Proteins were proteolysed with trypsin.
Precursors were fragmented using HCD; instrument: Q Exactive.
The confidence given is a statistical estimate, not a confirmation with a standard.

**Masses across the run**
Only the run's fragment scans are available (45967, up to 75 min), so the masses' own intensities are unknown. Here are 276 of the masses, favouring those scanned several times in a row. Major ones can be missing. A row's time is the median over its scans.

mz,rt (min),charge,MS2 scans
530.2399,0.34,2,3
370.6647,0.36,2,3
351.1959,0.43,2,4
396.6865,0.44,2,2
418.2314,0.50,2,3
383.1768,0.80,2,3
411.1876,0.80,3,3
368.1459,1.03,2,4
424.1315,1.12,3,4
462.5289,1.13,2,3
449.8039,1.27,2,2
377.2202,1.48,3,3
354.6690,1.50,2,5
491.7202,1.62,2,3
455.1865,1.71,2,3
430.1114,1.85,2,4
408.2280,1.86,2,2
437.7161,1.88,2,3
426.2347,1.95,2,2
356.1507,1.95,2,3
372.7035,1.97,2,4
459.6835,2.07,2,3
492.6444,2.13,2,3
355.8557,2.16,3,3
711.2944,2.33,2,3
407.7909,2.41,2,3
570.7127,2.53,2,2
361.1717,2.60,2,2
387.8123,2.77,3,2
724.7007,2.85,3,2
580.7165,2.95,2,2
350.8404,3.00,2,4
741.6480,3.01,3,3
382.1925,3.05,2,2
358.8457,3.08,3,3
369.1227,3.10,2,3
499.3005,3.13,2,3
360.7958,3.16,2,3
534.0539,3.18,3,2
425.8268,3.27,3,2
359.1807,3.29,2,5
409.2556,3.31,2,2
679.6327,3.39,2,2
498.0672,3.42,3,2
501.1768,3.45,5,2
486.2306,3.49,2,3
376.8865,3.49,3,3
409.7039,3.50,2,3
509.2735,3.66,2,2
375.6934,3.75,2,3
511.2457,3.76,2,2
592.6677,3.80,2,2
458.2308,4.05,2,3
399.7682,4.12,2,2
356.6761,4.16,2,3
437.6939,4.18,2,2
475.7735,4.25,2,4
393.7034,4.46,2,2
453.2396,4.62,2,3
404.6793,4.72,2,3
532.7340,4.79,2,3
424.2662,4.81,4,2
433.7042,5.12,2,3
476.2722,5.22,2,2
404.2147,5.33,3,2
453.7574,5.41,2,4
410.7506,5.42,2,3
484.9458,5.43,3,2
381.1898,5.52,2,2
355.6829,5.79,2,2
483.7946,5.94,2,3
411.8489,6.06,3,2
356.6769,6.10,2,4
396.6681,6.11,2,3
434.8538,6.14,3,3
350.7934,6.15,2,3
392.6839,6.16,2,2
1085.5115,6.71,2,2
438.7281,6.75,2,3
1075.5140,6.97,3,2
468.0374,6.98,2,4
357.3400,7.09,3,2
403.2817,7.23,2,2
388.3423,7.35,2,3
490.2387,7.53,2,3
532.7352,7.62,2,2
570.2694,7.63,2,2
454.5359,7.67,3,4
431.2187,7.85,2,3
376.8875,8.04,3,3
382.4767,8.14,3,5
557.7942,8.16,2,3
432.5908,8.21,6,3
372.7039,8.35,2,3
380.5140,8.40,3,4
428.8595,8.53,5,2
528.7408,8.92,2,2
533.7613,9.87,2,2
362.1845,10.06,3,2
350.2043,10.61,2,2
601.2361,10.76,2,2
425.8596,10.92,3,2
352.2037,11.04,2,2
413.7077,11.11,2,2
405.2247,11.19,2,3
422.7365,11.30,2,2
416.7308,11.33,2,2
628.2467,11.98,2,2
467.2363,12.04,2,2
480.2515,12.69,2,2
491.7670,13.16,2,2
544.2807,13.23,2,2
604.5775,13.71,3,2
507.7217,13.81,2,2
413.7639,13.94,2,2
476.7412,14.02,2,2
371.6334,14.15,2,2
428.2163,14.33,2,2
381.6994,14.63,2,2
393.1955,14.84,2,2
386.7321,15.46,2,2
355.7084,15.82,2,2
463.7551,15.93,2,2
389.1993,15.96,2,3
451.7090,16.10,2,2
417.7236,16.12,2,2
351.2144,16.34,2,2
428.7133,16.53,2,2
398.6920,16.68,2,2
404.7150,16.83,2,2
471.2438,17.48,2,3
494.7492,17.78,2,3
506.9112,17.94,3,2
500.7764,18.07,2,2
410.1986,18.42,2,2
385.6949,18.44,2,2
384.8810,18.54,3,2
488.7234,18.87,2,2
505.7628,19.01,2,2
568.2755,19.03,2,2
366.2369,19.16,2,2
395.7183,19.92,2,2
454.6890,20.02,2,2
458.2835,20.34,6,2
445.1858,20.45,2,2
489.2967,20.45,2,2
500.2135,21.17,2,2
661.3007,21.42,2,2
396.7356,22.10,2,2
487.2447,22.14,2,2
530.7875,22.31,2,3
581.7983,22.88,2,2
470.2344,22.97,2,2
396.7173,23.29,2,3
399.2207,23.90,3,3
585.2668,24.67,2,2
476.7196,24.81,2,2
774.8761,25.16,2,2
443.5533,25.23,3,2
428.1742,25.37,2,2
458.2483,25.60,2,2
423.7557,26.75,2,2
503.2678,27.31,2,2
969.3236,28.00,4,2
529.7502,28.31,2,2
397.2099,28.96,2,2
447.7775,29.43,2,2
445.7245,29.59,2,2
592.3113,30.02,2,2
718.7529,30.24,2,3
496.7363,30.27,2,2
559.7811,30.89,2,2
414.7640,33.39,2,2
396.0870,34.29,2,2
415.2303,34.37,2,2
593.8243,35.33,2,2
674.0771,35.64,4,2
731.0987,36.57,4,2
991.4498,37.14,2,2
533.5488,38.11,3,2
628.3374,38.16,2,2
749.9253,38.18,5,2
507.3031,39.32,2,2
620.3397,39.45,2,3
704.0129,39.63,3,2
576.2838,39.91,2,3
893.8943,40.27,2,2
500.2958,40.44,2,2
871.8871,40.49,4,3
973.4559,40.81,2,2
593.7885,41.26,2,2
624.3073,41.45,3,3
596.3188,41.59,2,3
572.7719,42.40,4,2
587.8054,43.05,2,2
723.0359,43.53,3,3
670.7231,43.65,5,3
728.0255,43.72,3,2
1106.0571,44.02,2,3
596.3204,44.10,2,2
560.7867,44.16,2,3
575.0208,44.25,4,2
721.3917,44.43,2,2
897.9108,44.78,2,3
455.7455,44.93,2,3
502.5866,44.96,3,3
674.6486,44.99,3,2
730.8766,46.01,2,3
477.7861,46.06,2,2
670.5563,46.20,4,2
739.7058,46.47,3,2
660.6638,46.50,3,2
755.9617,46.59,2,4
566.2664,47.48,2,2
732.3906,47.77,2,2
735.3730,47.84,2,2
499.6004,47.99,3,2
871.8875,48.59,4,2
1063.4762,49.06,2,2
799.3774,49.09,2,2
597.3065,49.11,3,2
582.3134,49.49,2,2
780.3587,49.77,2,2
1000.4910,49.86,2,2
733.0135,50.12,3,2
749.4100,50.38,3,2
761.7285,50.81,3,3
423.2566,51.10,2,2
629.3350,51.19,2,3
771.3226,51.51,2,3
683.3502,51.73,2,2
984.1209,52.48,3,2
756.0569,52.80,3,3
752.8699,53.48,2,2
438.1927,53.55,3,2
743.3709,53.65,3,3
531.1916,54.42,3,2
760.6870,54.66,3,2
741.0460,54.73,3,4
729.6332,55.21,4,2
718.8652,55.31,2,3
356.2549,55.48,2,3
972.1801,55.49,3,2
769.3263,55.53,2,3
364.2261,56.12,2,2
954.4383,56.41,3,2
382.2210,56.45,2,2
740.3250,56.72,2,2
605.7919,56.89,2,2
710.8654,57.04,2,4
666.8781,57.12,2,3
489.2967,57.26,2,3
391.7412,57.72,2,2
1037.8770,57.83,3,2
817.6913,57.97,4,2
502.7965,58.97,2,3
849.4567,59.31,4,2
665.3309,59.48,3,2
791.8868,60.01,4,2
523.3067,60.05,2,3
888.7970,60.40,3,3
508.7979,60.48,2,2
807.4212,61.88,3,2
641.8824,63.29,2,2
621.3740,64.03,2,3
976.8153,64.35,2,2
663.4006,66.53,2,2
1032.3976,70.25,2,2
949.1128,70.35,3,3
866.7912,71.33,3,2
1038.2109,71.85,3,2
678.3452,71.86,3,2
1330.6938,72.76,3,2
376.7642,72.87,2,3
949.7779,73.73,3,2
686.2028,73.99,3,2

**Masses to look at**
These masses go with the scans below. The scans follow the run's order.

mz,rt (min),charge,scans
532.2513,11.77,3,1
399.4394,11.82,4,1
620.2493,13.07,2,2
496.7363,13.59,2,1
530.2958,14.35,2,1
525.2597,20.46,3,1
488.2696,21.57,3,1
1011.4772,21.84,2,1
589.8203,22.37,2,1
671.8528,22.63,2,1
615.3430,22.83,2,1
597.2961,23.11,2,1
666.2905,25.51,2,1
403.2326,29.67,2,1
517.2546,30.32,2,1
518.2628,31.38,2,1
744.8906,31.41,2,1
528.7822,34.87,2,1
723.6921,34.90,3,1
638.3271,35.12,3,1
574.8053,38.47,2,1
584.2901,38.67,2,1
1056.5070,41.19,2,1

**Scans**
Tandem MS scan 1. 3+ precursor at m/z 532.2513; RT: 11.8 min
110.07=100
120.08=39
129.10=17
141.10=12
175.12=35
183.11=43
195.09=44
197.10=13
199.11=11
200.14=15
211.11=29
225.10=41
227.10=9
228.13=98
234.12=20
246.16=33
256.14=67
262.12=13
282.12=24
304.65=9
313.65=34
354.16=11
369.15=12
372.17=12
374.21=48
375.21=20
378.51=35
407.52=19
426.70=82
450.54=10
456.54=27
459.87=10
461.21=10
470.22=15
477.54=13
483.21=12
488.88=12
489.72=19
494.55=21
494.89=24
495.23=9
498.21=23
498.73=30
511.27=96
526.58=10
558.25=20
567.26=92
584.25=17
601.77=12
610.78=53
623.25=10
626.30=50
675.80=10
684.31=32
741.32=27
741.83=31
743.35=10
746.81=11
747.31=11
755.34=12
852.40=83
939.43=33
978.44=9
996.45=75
Likeliest peptide: LNFSHGSPEDHQAR, very strong
Interpreted peaks: 110.07 imm. H; 120.08 imm. F; 175.12 y1; 195.09 internal HG; 197.10 internal SH-CO; 199.11 internal PE-CO; 200.14 a2; 211.11 b2-NH3; 225.10 internal SH; 227.10 internal PE; 228.13 b2; 234.12 internal NF-CO; 246.16 y2; 256.14 y4^2+; 262.12 internal NF; 282.12 internal SHG; 304.65 y5-H2O^2+; 313.65 y5^2+; 354.16 internal FSH-H2O; 369.15 internal SHGS; 372.17 internal FSH; 374.21 y3; 407.52 y11^3+; 426.70 y7^2+; 456.54 y12^3+; 461.21 y8-H2O^2+; 470.22 y8^2+; 489.72 y9-H2O^2+; 494.55 y13^3+; 494.89 y13^3+ 13C; 498.73 y9^2+; 511.27 y4; 526.58 p-NH3^3+; 558.25 y10-H2O^2+; 567.26 y10^2+; 601.77 y11-H2O^2+; 610.78 y11^2+; 626.30 y5; 675.80 y12-NH3^2+; 684.31 y12^2+; 741.32 y13^2+; 741.83 y13^2+ 13C; 743.35 b7; 755.34 y6; 852.40 y7; 939.43 y8; 978.44 y9-H2O; 996.45 y9

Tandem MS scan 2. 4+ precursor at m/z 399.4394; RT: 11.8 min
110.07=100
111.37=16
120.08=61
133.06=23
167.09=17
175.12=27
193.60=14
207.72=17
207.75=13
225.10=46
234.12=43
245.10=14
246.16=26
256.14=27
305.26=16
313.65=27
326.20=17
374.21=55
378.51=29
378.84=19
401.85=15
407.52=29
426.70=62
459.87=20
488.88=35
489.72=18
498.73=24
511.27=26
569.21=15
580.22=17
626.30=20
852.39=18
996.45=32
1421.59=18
Same neutral mass as scan 1, at another charge and at about the same time. Recurring here: scan 1's y4^2+, y5, y5^2+, y7, y7^2+, y9, y9^2+ and y11^3+.
Likeliest peptide: LNFSHGSPEDHQAR, very strong
Interpreted peaks: 110.07 imm. H; 120.08 imm. F; 175.12 y1; 225.10 internal SH; 246.16 y2; 256.14 y4^2+; 313.65 y5^2+; 374.21 y3; 378.51 y10^3+; 407.52 y11^3+; 426.70 y7^2+; 489.72 y9-H2O^2+; 498.73 y9^2+; 511.27 y4; 626.30 y5; 852.39 y7; 996.45 y9

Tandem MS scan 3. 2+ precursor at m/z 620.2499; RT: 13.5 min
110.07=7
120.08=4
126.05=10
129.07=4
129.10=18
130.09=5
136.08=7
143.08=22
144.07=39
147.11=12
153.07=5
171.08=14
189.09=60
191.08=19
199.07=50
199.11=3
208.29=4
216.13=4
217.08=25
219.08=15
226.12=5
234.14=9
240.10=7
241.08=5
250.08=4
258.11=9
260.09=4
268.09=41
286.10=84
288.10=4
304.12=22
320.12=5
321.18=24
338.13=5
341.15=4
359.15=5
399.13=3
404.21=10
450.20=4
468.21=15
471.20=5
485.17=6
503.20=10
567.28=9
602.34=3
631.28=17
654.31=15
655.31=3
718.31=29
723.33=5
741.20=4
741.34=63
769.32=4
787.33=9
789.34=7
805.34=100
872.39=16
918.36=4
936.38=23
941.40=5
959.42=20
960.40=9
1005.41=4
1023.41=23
Likeliest peptide: DTSMSSYM(ox)SSK, very strong
Interpreted peaks: 129.10 y1-H2O; 130.09 y1-NH3; 136.08 imm. Y; 147.11 y1; 189.09 a2; 191.08 internal SM-CO; 199.07 b2-H2O; 216.13 y2-H2O; 217.08 b2; 219.08 internal SM; 234.14 y2; 286.10 b3-H2O; 304.12 b3; 320.12 internal SSY-H2O; 321.18 y3; 338.13 internal SSY; 404.21 y4-CH4SO; 450.20 y4-H2O; 468.21 y4; 503.20 y9-H2O^2+; 567.28 y5-CH4SO; 631.28 y5; 654.31 y6-CH4SO; 718.31 y6; 741.34 y7-CH4SO; 787.33 y7-H2O; 805.34 y7; 872.39 y8-CH4SO; 918.36 y8-H2O; 936.38 y8; 959.42 y9-CH4SO; 1005.41 y9-H2O; 1023.41 y9

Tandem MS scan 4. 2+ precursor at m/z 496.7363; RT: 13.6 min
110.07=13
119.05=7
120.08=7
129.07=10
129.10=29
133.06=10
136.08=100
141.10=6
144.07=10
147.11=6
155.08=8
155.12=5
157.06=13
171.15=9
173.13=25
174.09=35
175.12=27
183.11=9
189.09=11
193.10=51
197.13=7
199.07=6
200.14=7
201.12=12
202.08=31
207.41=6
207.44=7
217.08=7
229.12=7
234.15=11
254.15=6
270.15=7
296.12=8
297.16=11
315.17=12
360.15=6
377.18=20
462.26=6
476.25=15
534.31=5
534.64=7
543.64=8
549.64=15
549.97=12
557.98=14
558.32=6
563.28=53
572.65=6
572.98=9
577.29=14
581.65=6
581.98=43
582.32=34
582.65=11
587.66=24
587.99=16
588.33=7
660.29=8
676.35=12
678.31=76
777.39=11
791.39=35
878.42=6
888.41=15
Likeliest peptide: NSLDSVSDR, very strong
Interpreted peaks: 174.09 a2; 175.12 y1; 202.08 b2; 297.16 b3-H2O; 315.17 b3; 360.15 y3-NH3; 377.18 y3; 476.25 y4; 563.28 y5; 660.29 y6-H2O; 678.31 y6; 791.39 y7; 878.42 y8

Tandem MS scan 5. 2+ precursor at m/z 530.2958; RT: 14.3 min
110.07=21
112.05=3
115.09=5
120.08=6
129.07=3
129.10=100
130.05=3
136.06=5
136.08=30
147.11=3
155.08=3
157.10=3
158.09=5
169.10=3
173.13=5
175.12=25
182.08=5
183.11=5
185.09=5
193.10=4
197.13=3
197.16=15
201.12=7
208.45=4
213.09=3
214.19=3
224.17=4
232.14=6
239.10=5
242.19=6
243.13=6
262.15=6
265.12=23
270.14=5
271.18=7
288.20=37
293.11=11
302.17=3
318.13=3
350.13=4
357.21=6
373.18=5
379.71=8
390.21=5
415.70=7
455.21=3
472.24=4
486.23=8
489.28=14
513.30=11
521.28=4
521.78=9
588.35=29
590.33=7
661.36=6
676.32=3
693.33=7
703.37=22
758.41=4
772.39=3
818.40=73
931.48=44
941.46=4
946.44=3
Likeliest peptide: KLDAENTLR, weak
Interpreted peaks: 158.09 y1-NH3; 175.12 y1; 214.19 a2; 224.17 b2-H2O; 242.19 b2; 270.14 b5-H2O^2+; 271.18 y2-NH3; 288.20 y2; 357.21 b3; 521.28 p-H2O^2+; 521.78 p-NH3^2+; 703.37 y6; 818.40 y7; 931.48 y8

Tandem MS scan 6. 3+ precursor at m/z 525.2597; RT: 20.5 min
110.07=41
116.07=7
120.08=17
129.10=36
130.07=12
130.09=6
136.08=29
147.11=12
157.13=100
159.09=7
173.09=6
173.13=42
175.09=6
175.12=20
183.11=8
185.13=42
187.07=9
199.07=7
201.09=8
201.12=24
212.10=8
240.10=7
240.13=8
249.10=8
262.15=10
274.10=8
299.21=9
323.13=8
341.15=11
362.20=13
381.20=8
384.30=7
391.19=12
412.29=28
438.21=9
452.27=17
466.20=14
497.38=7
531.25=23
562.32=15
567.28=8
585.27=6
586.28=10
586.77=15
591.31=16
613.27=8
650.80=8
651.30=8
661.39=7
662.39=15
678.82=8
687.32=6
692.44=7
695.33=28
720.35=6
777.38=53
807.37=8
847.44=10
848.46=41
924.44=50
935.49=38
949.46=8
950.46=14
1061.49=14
Likeliest peptide: ALAEQHFGETVSER, very strong
Interpreted peaks: 110.07 imm. H; 120.08 imm. F; 157.13 a2; 173.09 internal AE-CO; 173.13 internal TV-CO; 175.12 y1; 183.11 internal TV-H2O; 185.13 b2; 187.07 internal GE; 201.09 internal AE; 201.12 internal TV; 391.19 y3; 466.20 internal AEQH; 531.25 y9^2+; 586.28 y10-H2O^2+; 586.77 y10-NH3^2+; 591.31 y5; 650.80 y11-H2O^2+; 651.30 y11-NH3^2+; 695.33 y12^2+; 720.35 y6; 777.38 y7; 924.44 y8; 1061.49 y9

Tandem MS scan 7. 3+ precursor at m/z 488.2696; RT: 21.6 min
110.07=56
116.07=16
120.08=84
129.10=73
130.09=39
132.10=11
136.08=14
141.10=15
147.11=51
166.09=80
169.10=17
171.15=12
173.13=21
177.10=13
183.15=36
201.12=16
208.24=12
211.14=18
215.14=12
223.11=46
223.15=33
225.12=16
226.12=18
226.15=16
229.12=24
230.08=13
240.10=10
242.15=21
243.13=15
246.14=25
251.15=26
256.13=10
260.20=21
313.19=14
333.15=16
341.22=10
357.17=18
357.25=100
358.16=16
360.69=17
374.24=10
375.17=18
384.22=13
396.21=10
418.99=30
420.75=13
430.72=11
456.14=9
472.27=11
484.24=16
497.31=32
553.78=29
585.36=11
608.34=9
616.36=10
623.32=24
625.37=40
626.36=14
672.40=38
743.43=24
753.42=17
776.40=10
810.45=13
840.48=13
Likeliest peptide: HIKDEPASLDPIK, very strong
Interpreted peaks: 110.07 imm. H; 129.10 y1-H2O; 130.09 y1-NH3; 147.11 y1; 223.15 a2; 251.15 b2; 256.13 internal PAS; 260.20 y2; 357.25 y3; 360.69 b6^2+; 396.21 b7^2+; 420.75 y8^2+; 430.72 b8-H2O^2+; 472.27 y4; 484.24 internal PASLD; 553.78 b10^2+; 585.36 y5; 623.32 b5; 672.40 y6; 743.43 y7; 840.48 y8

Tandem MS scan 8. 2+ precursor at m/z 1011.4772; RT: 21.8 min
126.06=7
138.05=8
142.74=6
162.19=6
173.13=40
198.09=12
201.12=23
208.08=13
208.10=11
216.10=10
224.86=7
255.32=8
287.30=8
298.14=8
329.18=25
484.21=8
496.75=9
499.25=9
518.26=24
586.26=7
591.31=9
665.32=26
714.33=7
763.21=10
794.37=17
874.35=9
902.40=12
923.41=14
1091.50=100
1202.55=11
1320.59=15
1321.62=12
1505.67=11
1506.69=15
Likeliest peptide: TVQSTGQTQPAEEFGNEAK, very strong
Interpreted peaks: 173.13 a2; 198.09 internal QS-H2O; 201.12 b2; 216.10 internal QS; 298.14 internal PAE; 329.18 b3; 499.25 b5-H2O; 518.26 y5; 665.32 y6; 794.37 y7; 923.41 y8; 1091.50 y10; 1202.55 y11-NH3; 1320.59 y12

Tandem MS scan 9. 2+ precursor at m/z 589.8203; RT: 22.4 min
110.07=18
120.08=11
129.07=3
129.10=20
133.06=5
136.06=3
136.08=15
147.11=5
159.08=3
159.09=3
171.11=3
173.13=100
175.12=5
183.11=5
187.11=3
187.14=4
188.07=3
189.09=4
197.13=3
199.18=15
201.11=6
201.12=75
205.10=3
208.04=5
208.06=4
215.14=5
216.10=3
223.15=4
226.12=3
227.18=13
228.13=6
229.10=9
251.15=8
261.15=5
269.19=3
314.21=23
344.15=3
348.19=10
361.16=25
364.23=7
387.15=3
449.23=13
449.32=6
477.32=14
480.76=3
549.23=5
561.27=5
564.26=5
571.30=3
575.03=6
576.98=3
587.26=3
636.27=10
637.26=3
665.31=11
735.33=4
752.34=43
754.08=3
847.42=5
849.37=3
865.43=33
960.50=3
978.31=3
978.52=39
Likeliest peptide: TVLLSTDTSNK, very strong
Interpreted peaks: 129.10 y1-H2O; 147.11 y1; 173.13 a2; 183.11 b2-H2O; 189.09 internal ST; 199.18 internal LL-CO; 201.12 b2; 227.18 internal LL; 261.15 y2; 314.21 b3; 348.19 y3; 449.23 y4; 480.76 y9-H2O^2+; 564.26 y5; 665.31 y6; 752.34 y7; 847.42 y8-H2O; 865.43 y8; 960.50 y9-H2O; 978.52 y9

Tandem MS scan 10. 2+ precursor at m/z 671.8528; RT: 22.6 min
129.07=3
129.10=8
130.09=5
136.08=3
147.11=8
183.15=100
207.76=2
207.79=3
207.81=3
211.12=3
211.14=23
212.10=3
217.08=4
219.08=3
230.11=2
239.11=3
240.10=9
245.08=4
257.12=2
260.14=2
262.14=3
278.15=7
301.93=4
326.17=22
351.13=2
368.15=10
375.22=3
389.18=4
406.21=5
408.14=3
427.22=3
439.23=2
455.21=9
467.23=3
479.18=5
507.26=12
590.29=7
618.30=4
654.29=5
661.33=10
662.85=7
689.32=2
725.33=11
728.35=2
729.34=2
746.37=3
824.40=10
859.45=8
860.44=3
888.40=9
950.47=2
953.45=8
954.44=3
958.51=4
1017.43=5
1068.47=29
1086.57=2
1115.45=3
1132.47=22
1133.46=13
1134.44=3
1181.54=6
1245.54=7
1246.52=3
Likeliest peptide: QQQVLQNELDK, very strong
Interpreted peaks: 129.10 y1-H2O; 130.09 y1-NH3; 147.11 y1; 239.11 b2-H2O; 240.10 b2-NH3; 257.12 b2; 262.14 y2; 368.15 b3-NH3; 375.22 y3; 467.23 b4-NH3; 618.30 y5; 662.85 p-H2O^2+; 728.35 y6-H2O; 729.34 y6-NH3; 746.37 y6; 859.45 y7; 950.47 b8-H2O; 958.51 y8; 1086.57 y9

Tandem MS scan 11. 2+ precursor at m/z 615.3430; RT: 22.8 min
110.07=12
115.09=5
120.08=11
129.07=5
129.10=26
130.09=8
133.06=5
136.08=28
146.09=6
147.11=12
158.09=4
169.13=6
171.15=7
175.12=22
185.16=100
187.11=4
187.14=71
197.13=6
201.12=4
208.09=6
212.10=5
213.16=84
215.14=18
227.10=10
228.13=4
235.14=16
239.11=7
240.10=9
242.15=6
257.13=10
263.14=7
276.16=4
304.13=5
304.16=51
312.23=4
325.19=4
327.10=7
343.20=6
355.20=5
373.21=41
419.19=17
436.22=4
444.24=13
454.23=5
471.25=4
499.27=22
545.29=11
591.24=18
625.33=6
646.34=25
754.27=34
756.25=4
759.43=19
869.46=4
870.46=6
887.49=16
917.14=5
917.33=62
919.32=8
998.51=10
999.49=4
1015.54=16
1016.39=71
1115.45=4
Likeliest peptide: TLQQLTTAPEK, very strong
Interpreted peaks: 129.10 y1-H2O; 130.09 y1-NH3; 147.11 y1; 187.14 a2; 197.13 b2-H2O; 215.14 b2; 276.16 y2; 325.19 b3-H2O; 343.20 b3; 355.20 y3-H2O; 373.21 y3; 444.24 y4; 454.23 b4-NH3; 471.25 b4; 499.27 y9-H2O^2+; 545.29 y5; 646.34 y6; 759.43 y7; 869.46 y8-H2O; 870.46 y8-NH3; 887.49 y8; 998.51 y9-NH3; 1015.54 y9

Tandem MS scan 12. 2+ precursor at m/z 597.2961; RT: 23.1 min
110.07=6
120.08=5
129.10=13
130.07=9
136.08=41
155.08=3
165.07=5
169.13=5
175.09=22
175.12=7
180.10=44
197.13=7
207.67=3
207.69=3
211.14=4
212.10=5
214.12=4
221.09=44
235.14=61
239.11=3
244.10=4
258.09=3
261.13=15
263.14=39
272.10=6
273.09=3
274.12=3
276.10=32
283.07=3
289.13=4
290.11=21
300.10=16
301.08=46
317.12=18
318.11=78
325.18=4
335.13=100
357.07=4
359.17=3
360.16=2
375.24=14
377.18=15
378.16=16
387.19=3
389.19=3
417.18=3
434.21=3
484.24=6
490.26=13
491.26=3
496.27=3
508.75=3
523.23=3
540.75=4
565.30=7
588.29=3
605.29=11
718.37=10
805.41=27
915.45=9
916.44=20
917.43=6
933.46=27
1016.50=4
Likeliest peptide: IM(ox)QSIDDSLR, very strong
Interpreted peaks: 175.12 y1; 197.13 b2-CH4SO; 261.13 b2; 325.18 b3-CH4SO; 375.24 y3; 389.19 b3; 490.26 y4; 508.75 y9-CH4SO^2+; 540.75 y9^2+; 565.30 p-CH4SO^2+; 588.29 p-H2O^2+; 605.29 y5; 718.37 y6; 805.41 y7; 915.45 y8-H2O; 916.44 y8-NH3; 933.46 y8; 1016.50 y9-CH4SO

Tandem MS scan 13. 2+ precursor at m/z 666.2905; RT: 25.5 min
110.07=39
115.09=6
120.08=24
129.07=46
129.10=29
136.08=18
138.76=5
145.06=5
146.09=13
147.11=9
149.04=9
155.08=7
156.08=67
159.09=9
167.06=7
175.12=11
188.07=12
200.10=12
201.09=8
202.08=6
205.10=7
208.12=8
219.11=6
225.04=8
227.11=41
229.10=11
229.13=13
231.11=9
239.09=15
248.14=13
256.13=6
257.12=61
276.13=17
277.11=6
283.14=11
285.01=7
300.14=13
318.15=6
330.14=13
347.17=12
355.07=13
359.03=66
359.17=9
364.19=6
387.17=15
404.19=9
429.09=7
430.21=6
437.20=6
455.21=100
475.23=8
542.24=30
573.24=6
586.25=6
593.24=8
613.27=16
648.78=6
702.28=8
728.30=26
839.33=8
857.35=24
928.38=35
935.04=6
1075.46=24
Likeliest peptide: GAQFAEDASPMAH, very strong
Interpreted peaks: 110.07 imm. H; 120.08 imm. F; 129.07 b2; 156.08 y1; 200.10 internal AQ; 201.09 internal AE; 219.11 internal FA; 227.11 y2; 229.10 internal PM; 229.13 a3; 248.14 internal QF-CO; 256.13 internal ASP; 257.12 b3; 276.13 internal QF; 300.14 internal PMA; 347.17 internal AQF; 387.17 b4-NH3; 404.19 b4; 437.20 y4-H2O; 455.21 y4; 475.23 b5; 542.24 y5; 586.25 b6-H2O; 593.24 y11-H2O^2+; 613.27 y6; 702.28 b7-NH3; 728.30 y7; 839.33 y8-H2O; 857.35 y8; 928.38 y9; 1075.46 y10

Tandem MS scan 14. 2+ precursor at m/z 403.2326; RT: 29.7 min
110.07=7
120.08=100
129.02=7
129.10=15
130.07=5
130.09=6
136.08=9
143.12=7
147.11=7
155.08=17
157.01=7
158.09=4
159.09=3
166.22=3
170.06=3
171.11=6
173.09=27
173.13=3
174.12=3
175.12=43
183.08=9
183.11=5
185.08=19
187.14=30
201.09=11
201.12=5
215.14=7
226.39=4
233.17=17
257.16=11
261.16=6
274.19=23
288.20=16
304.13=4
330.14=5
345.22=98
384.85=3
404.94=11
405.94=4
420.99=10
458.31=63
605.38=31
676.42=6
Likeliest peptide: EAFLAVR, very strong
Interpreted peaks: 120.08 imm. F; 143.12 internal AV-CO; 158.09 y1-NH3; 171.11 internal AV; 173.09 a2; 175.12 y1; 183.08 b2-H2O; 201.09 b2; 233.17 internal FL-CO; 257.16 y2-NH3; 261.16 internal FL; 274.19 y2; 330.14 b3-H2O; 345.22 y3; 458.31 y4; 605.38 y5; 676.42 y6

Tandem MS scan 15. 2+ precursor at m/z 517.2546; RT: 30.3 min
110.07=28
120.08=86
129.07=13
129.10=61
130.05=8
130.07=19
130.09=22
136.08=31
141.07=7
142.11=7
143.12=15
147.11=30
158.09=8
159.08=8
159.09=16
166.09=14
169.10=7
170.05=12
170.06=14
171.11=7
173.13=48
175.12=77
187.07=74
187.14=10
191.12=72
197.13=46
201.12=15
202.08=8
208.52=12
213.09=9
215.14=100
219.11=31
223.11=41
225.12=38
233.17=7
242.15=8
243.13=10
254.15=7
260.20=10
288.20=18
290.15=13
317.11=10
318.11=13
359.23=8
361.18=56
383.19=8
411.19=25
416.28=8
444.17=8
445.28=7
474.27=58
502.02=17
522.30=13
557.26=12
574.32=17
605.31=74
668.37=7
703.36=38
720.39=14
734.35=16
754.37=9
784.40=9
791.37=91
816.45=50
Likeliest peptide: ELGEMLADR, very strong
Interpreted peaks: 158.09 y1-NH3; 175.12 y1; 215.14 a2; 225.12 b2-H2O; 243.13 b2; 290.15 y2; 318.11 internal GEM; 361.18 y3; 411.19 b4-H2O; 474.27 y4; 605.31 y5; 734.35 y6; 791.37 y7
Looks chimeric with: AFIEENALK (2+, m/z 517.78): 147.11 y1; 219.11 b2; 260.20 y2; 445.28 y4; 574.32 y5; 703.36 y6; 816.45 y7

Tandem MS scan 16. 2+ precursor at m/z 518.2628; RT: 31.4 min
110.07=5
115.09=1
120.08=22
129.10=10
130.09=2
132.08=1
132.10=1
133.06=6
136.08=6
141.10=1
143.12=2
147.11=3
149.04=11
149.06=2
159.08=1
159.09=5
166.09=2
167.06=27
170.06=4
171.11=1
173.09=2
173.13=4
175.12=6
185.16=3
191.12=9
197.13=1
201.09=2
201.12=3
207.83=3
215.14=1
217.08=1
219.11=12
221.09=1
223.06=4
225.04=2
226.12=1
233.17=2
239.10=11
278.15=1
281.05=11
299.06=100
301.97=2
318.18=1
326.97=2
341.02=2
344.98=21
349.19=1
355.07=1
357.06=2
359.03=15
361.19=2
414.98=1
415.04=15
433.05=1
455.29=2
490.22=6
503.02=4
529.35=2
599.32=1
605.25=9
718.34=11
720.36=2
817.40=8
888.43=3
Likeliest peptide: FAVLDEADR, very strong
Interpreted peaks: 120.08 imm. F; 175.12 y1; 191.12 a2; 219.11 b2; 318.18 b3; 361.19 y3; 490.22 y4; 605.25 y5; 718.34 y6; 817.40 y7; 888.43 y8

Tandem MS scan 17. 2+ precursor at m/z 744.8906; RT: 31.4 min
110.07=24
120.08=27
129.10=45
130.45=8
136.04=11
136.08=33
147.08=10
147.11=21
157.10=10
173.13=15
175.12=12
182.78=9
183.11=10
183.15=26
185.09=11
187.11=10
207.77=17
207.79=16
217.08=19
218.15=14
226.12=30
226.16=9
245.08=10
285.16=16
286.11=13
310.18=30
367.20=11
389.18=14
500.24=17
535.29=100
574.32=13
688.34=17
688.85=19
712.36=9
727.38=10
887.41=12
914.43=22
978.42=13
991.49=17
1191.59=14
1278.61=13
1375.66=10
Likeliest peptide: LPSSLDQNVPQYK, strong
Interpreted peaks: 129.10 y1-H2O; 136.08 imm. Y; 147.11 y1; 183.15 a2; 310.18 y2; 367.20 b4-H2O; 389.18 internal PQY; 535.29 y4; 688.34 y12^2+; 991.49 y8; 1191.59 y10; 1278.61 y11; 1375.66 y12

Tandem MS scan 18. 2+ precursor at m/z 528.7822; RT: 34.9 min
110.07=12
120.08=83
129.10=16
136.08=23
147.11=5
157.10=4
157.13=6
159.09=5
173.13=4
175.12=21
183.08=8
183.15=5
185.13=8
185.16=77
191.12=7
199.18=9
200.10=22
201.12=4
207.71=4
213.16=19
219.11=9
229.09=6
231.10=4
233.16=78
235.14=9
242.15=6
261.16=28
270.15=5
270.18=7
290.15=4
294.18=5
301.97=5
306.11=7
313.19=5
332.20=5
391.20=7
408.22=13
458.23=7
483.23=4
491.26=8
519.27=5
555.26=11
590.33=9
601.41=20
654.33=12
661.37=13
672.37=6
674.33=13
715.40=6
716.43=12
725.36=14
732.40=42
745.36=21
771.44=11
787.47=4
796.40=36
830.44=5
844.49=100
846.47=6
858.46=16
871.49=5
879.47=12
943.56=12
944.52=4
Likeliest peptide: IFAAVM(ox)NFK, very strong
Interpreted peaks: 120.08 imm. F; 129.10 y1-H2O; 147.11 y1; 233.16 a2; 242.15 internal AAV; 261.16 b2; 290.15 internal FAA; 294.18 y2; 332.20 b3; 391.20 y3-NH3; 408.22 y3; 491.26 y4-CH4SO; 555.26 y4; 590.33 y5-CH4SO; 654.33 y5; 661.37 y6-CH4SO; 725.36 y6; 732.40 y7-CH4SO; 745.36 b7-H2O; 796.40 y7; 879.47 y8-CH4SO
Looks chimeric with: IVGADTIIVR (2+, m/z 528.83): 175.12 y1; 213.16 b2; 270.18 b3; 601.41 y5; 716.43 y6; 787.47 y7; 844.49 y8; 943.56 y9

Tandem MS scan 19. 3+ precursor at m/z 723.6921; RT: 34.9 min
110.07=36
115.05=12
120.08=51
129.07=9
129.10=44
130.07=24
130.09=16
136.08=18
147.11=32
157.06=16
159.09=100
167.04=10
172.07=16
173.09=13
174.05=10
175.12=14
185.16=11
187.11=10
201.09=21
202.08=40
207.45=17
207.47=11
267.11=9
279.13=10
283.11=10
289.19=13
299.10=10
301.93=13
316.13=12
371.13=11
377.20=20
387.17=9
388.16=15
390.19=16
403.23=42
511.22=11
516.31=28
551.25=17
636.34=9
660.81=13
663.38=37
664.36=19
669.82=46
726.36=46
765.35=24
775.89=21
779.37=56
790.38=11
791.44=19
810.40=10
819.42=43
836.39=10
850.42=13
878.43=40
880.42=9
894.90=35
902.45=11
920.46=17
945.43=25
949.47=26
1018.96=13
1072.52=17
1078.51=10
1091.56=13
Likeliest peptide: LGEHNIDGLEGNEQFINAAK, moderate
Interpreted peaks: 110.07 imm. H; 120.08 imm. F; 129.10 y1-H2O; 130.09 y1-NH3; 147.11 y1; 289.19 y3; 390.19 b7^2+; 403.23 y4; 516.31 y5; 551.25 b5; 663.38 y6; 779.37 b7; 791.44 y7; 836.39 b8; 949.47 b9; 1078.51 b10; 1091.56 y10

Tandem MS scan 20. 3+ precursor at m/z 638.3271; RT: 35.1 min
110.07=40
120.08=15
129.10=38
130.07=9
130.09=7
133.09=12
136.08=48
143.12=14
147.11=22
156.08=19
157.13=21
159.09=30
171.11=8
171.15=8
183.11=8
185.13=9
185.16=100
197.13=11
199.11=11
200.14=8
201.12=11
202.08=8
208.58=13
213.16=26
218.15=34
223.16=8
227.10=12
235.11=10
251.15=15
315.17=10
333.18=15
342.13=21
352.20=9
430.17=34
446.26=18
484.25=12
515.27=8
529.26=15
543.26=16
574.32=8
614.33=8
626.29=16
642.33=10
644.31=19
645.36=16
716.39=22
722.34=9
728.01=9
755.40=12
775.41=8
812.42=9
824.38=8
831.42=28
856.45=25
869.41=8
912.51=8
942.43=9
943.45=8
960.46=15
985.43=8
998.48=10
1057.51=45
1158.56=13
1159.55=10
Likeliest peptide: VIYEHLTPEDAAQLDAK, very strong
Interpreted peaks: 110.07 imm. H; 129.10 y1-H2O; 130.09 y1-NH3; 136.08 imm. Y; 147.11 y1; 171.11 internal TP-CO; 185.16 a2; 199.11 internal TP; 200.14 y2-H2O; 201.12 y2-NH3; 213.16 b2; 218.15 y2; 223.16 internal HL-CO; 227.10 internal PE; 251.15 internal HL; 315.17 y3-H2O; 333.18 y3; 342.13 internal PED; 352.20 internal HLT; 430.17 internal YEH; 446.26 y4; 529.26 y10^2+; 543.26 internal IYEH; 574.32 y5; 614.33 a5; 642.33 b5; 645.36 y6; 716.39 y7; 755.40 b6; 831.42 y8; 856.45 b7; 943.45 y9-NH3; 960.46 y9; 1057.51 y10; 1158.56 y11

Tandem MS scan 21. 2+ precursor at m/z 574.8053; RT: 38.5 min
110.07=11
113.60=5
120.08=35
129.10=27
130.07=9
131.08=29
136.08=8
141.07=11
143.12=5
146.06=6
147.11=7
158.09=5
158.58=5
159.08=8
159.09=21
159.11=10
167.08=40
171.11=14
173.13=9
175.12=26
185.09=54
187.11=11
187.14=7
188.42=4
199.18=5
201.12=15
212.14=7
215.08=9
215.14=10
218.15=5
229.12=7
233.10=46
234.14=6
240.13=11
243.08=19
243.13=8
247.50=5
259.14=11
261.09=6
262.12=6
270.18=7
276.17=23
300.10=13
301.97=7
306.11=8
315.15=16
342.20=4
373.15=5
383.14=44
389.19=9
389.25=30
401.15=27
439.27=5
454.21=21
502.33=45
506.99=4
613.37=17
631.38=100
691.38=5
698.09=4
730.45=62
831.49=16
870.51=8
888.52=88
Likeliest peptide: EMGTVELLTR, very strong
Interpreted peaks: 131.08 internal GT-CO; 141.07 internal GT-H2O; 158.09 y1-NH3; 159.08 internal GT; 173.13 internal TV-CO; 175.12 y1; 187.14 internal LT-CO; 201.12 internal TV; 215.14 internal LT; 229.12 internal VE; 233.10 a2; 243.08 b2-H2O; 243.13 internal EL; 259.14 y2-NH3; 261.09 b2; 276.17 y2; 300.10 b3-H2O; 342.20 internal VEL; 389.19 internal MGTV; 389.25 y3; 401.15 b4-H2O; 502.33 y4; 613.37 y5-H2O; 631.38 y5; 730.45 y6; 831.49 y7; 870.51 y8-H2O; 888.52 y8

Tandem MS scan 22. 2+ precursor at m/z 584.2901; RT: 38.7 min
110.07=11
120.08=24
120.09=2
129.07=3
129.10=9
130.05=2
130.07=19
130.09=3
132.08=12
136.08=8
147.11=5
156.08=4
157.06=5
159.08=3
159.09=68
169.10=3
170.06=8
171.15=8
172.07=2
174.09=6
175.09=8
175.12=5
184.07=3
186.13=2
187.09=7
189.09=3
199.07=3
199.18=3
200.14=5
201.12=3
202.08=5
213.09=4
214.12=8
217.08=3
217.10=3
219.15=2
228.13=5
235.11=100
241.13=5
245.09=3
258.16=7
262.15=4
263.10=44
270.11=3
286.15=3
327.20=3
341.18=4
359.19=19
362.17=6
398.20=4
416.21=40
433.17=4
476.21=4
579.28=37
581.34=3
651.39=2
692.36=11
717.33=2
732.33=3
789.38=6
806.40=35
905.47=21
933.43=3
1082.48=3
Likeliest peptide: DFVNIYGPDK, very strong
Interpreted peaks: 120.08 imm. F; 129.10 y1-H2O; 130.09 y1-NH3; 136.08 imm. Y; 147.11 y1; 200.14 internal NI-CO; 213.09 internal PD; 214.12 internal VN; 228.13 internal NI; 235.11 a2; 245.09 b2-H2O; 263.10 b2; 270.11 internal GPD; 327.20 internal VNI; 341.18 y3-H2O; 359.19 y3; 362.17 b3; 398.20 y4-H2O; 416.21 y4; 433.17 internal YGPD; 476.21 b4; 579.28 y5; 692.36 y6; 789.38 y7-NH3; 806.40 y7; 905.47 y8

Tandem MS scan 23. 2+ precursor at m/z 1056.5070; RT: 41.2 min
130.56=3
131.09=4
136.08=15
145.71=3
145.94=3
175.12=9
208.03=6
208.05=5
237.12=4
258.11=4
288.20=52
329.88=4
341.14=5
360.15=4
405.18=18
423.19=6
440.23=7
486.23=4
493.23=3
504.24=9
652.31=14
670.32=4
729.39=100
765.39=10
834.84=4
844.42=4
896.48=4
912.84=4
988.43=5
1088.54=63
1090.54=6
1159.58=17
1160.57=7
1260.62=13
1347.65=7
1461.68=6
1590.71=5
Likeliest peptide: GTYTVENSTAPFDPTAGDIR, very strong
Interpreted peaks: 136.08 imm. Y; 175.12 y1; 288.20 y2; 405.18 b4-H2O; 423.19 b4; 493.23 internal YTVE; 504.24 b5-H2O; 729.39 y7; 844.42 y8; 1088.54 y10; 1159.58 y11; 1260.62 y12; 1347.65 y13; 1461.68 y14

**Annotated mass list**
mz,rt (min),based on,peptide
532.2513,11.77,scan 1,LNFSHGSPEDHQAR
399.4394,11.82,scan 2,LNFSHGSPEDHQAR
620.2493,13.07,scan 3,DTSMSSYM(ox)SSK
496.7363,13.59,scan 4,NSLDSVSDR
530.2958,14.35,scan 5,KLDAENTLR (uncertain)
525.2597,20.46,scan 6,ALAEQHFGETVSER
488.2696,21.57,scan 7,HIKDEPASLDPIK
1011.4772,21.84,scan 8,TVQSTGQTQPAEEFGNEAK
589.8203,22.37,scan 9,TVLLSTDTSNK
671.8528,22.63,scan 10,QQQVLQNELDK
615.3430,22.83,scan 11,TLQQLTTAPEK
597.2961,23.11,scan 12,IM(ox)QSIDDSLR
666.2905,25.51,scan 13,GAQFAEDASPMAH
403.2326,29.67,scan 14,EAFLAVR
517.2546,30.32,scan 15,ELGEMLADR
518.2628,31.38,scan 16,FAVLDEADR
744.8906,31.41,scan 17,LPSSLDQNVPQYK
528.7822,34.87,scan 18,IFAAVM(ox)NFK
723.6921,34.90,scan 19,LGEHNIDGLEGNEQFINAAK (uncertain)
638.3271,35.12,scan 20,VIYEHLTPEDAAQLDAK
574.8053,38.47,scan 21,EMGTVELLTR
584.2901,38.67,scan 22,DFVNIYGPDK
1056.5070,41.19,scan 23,GTYTVENSTAPFDPTAGDIR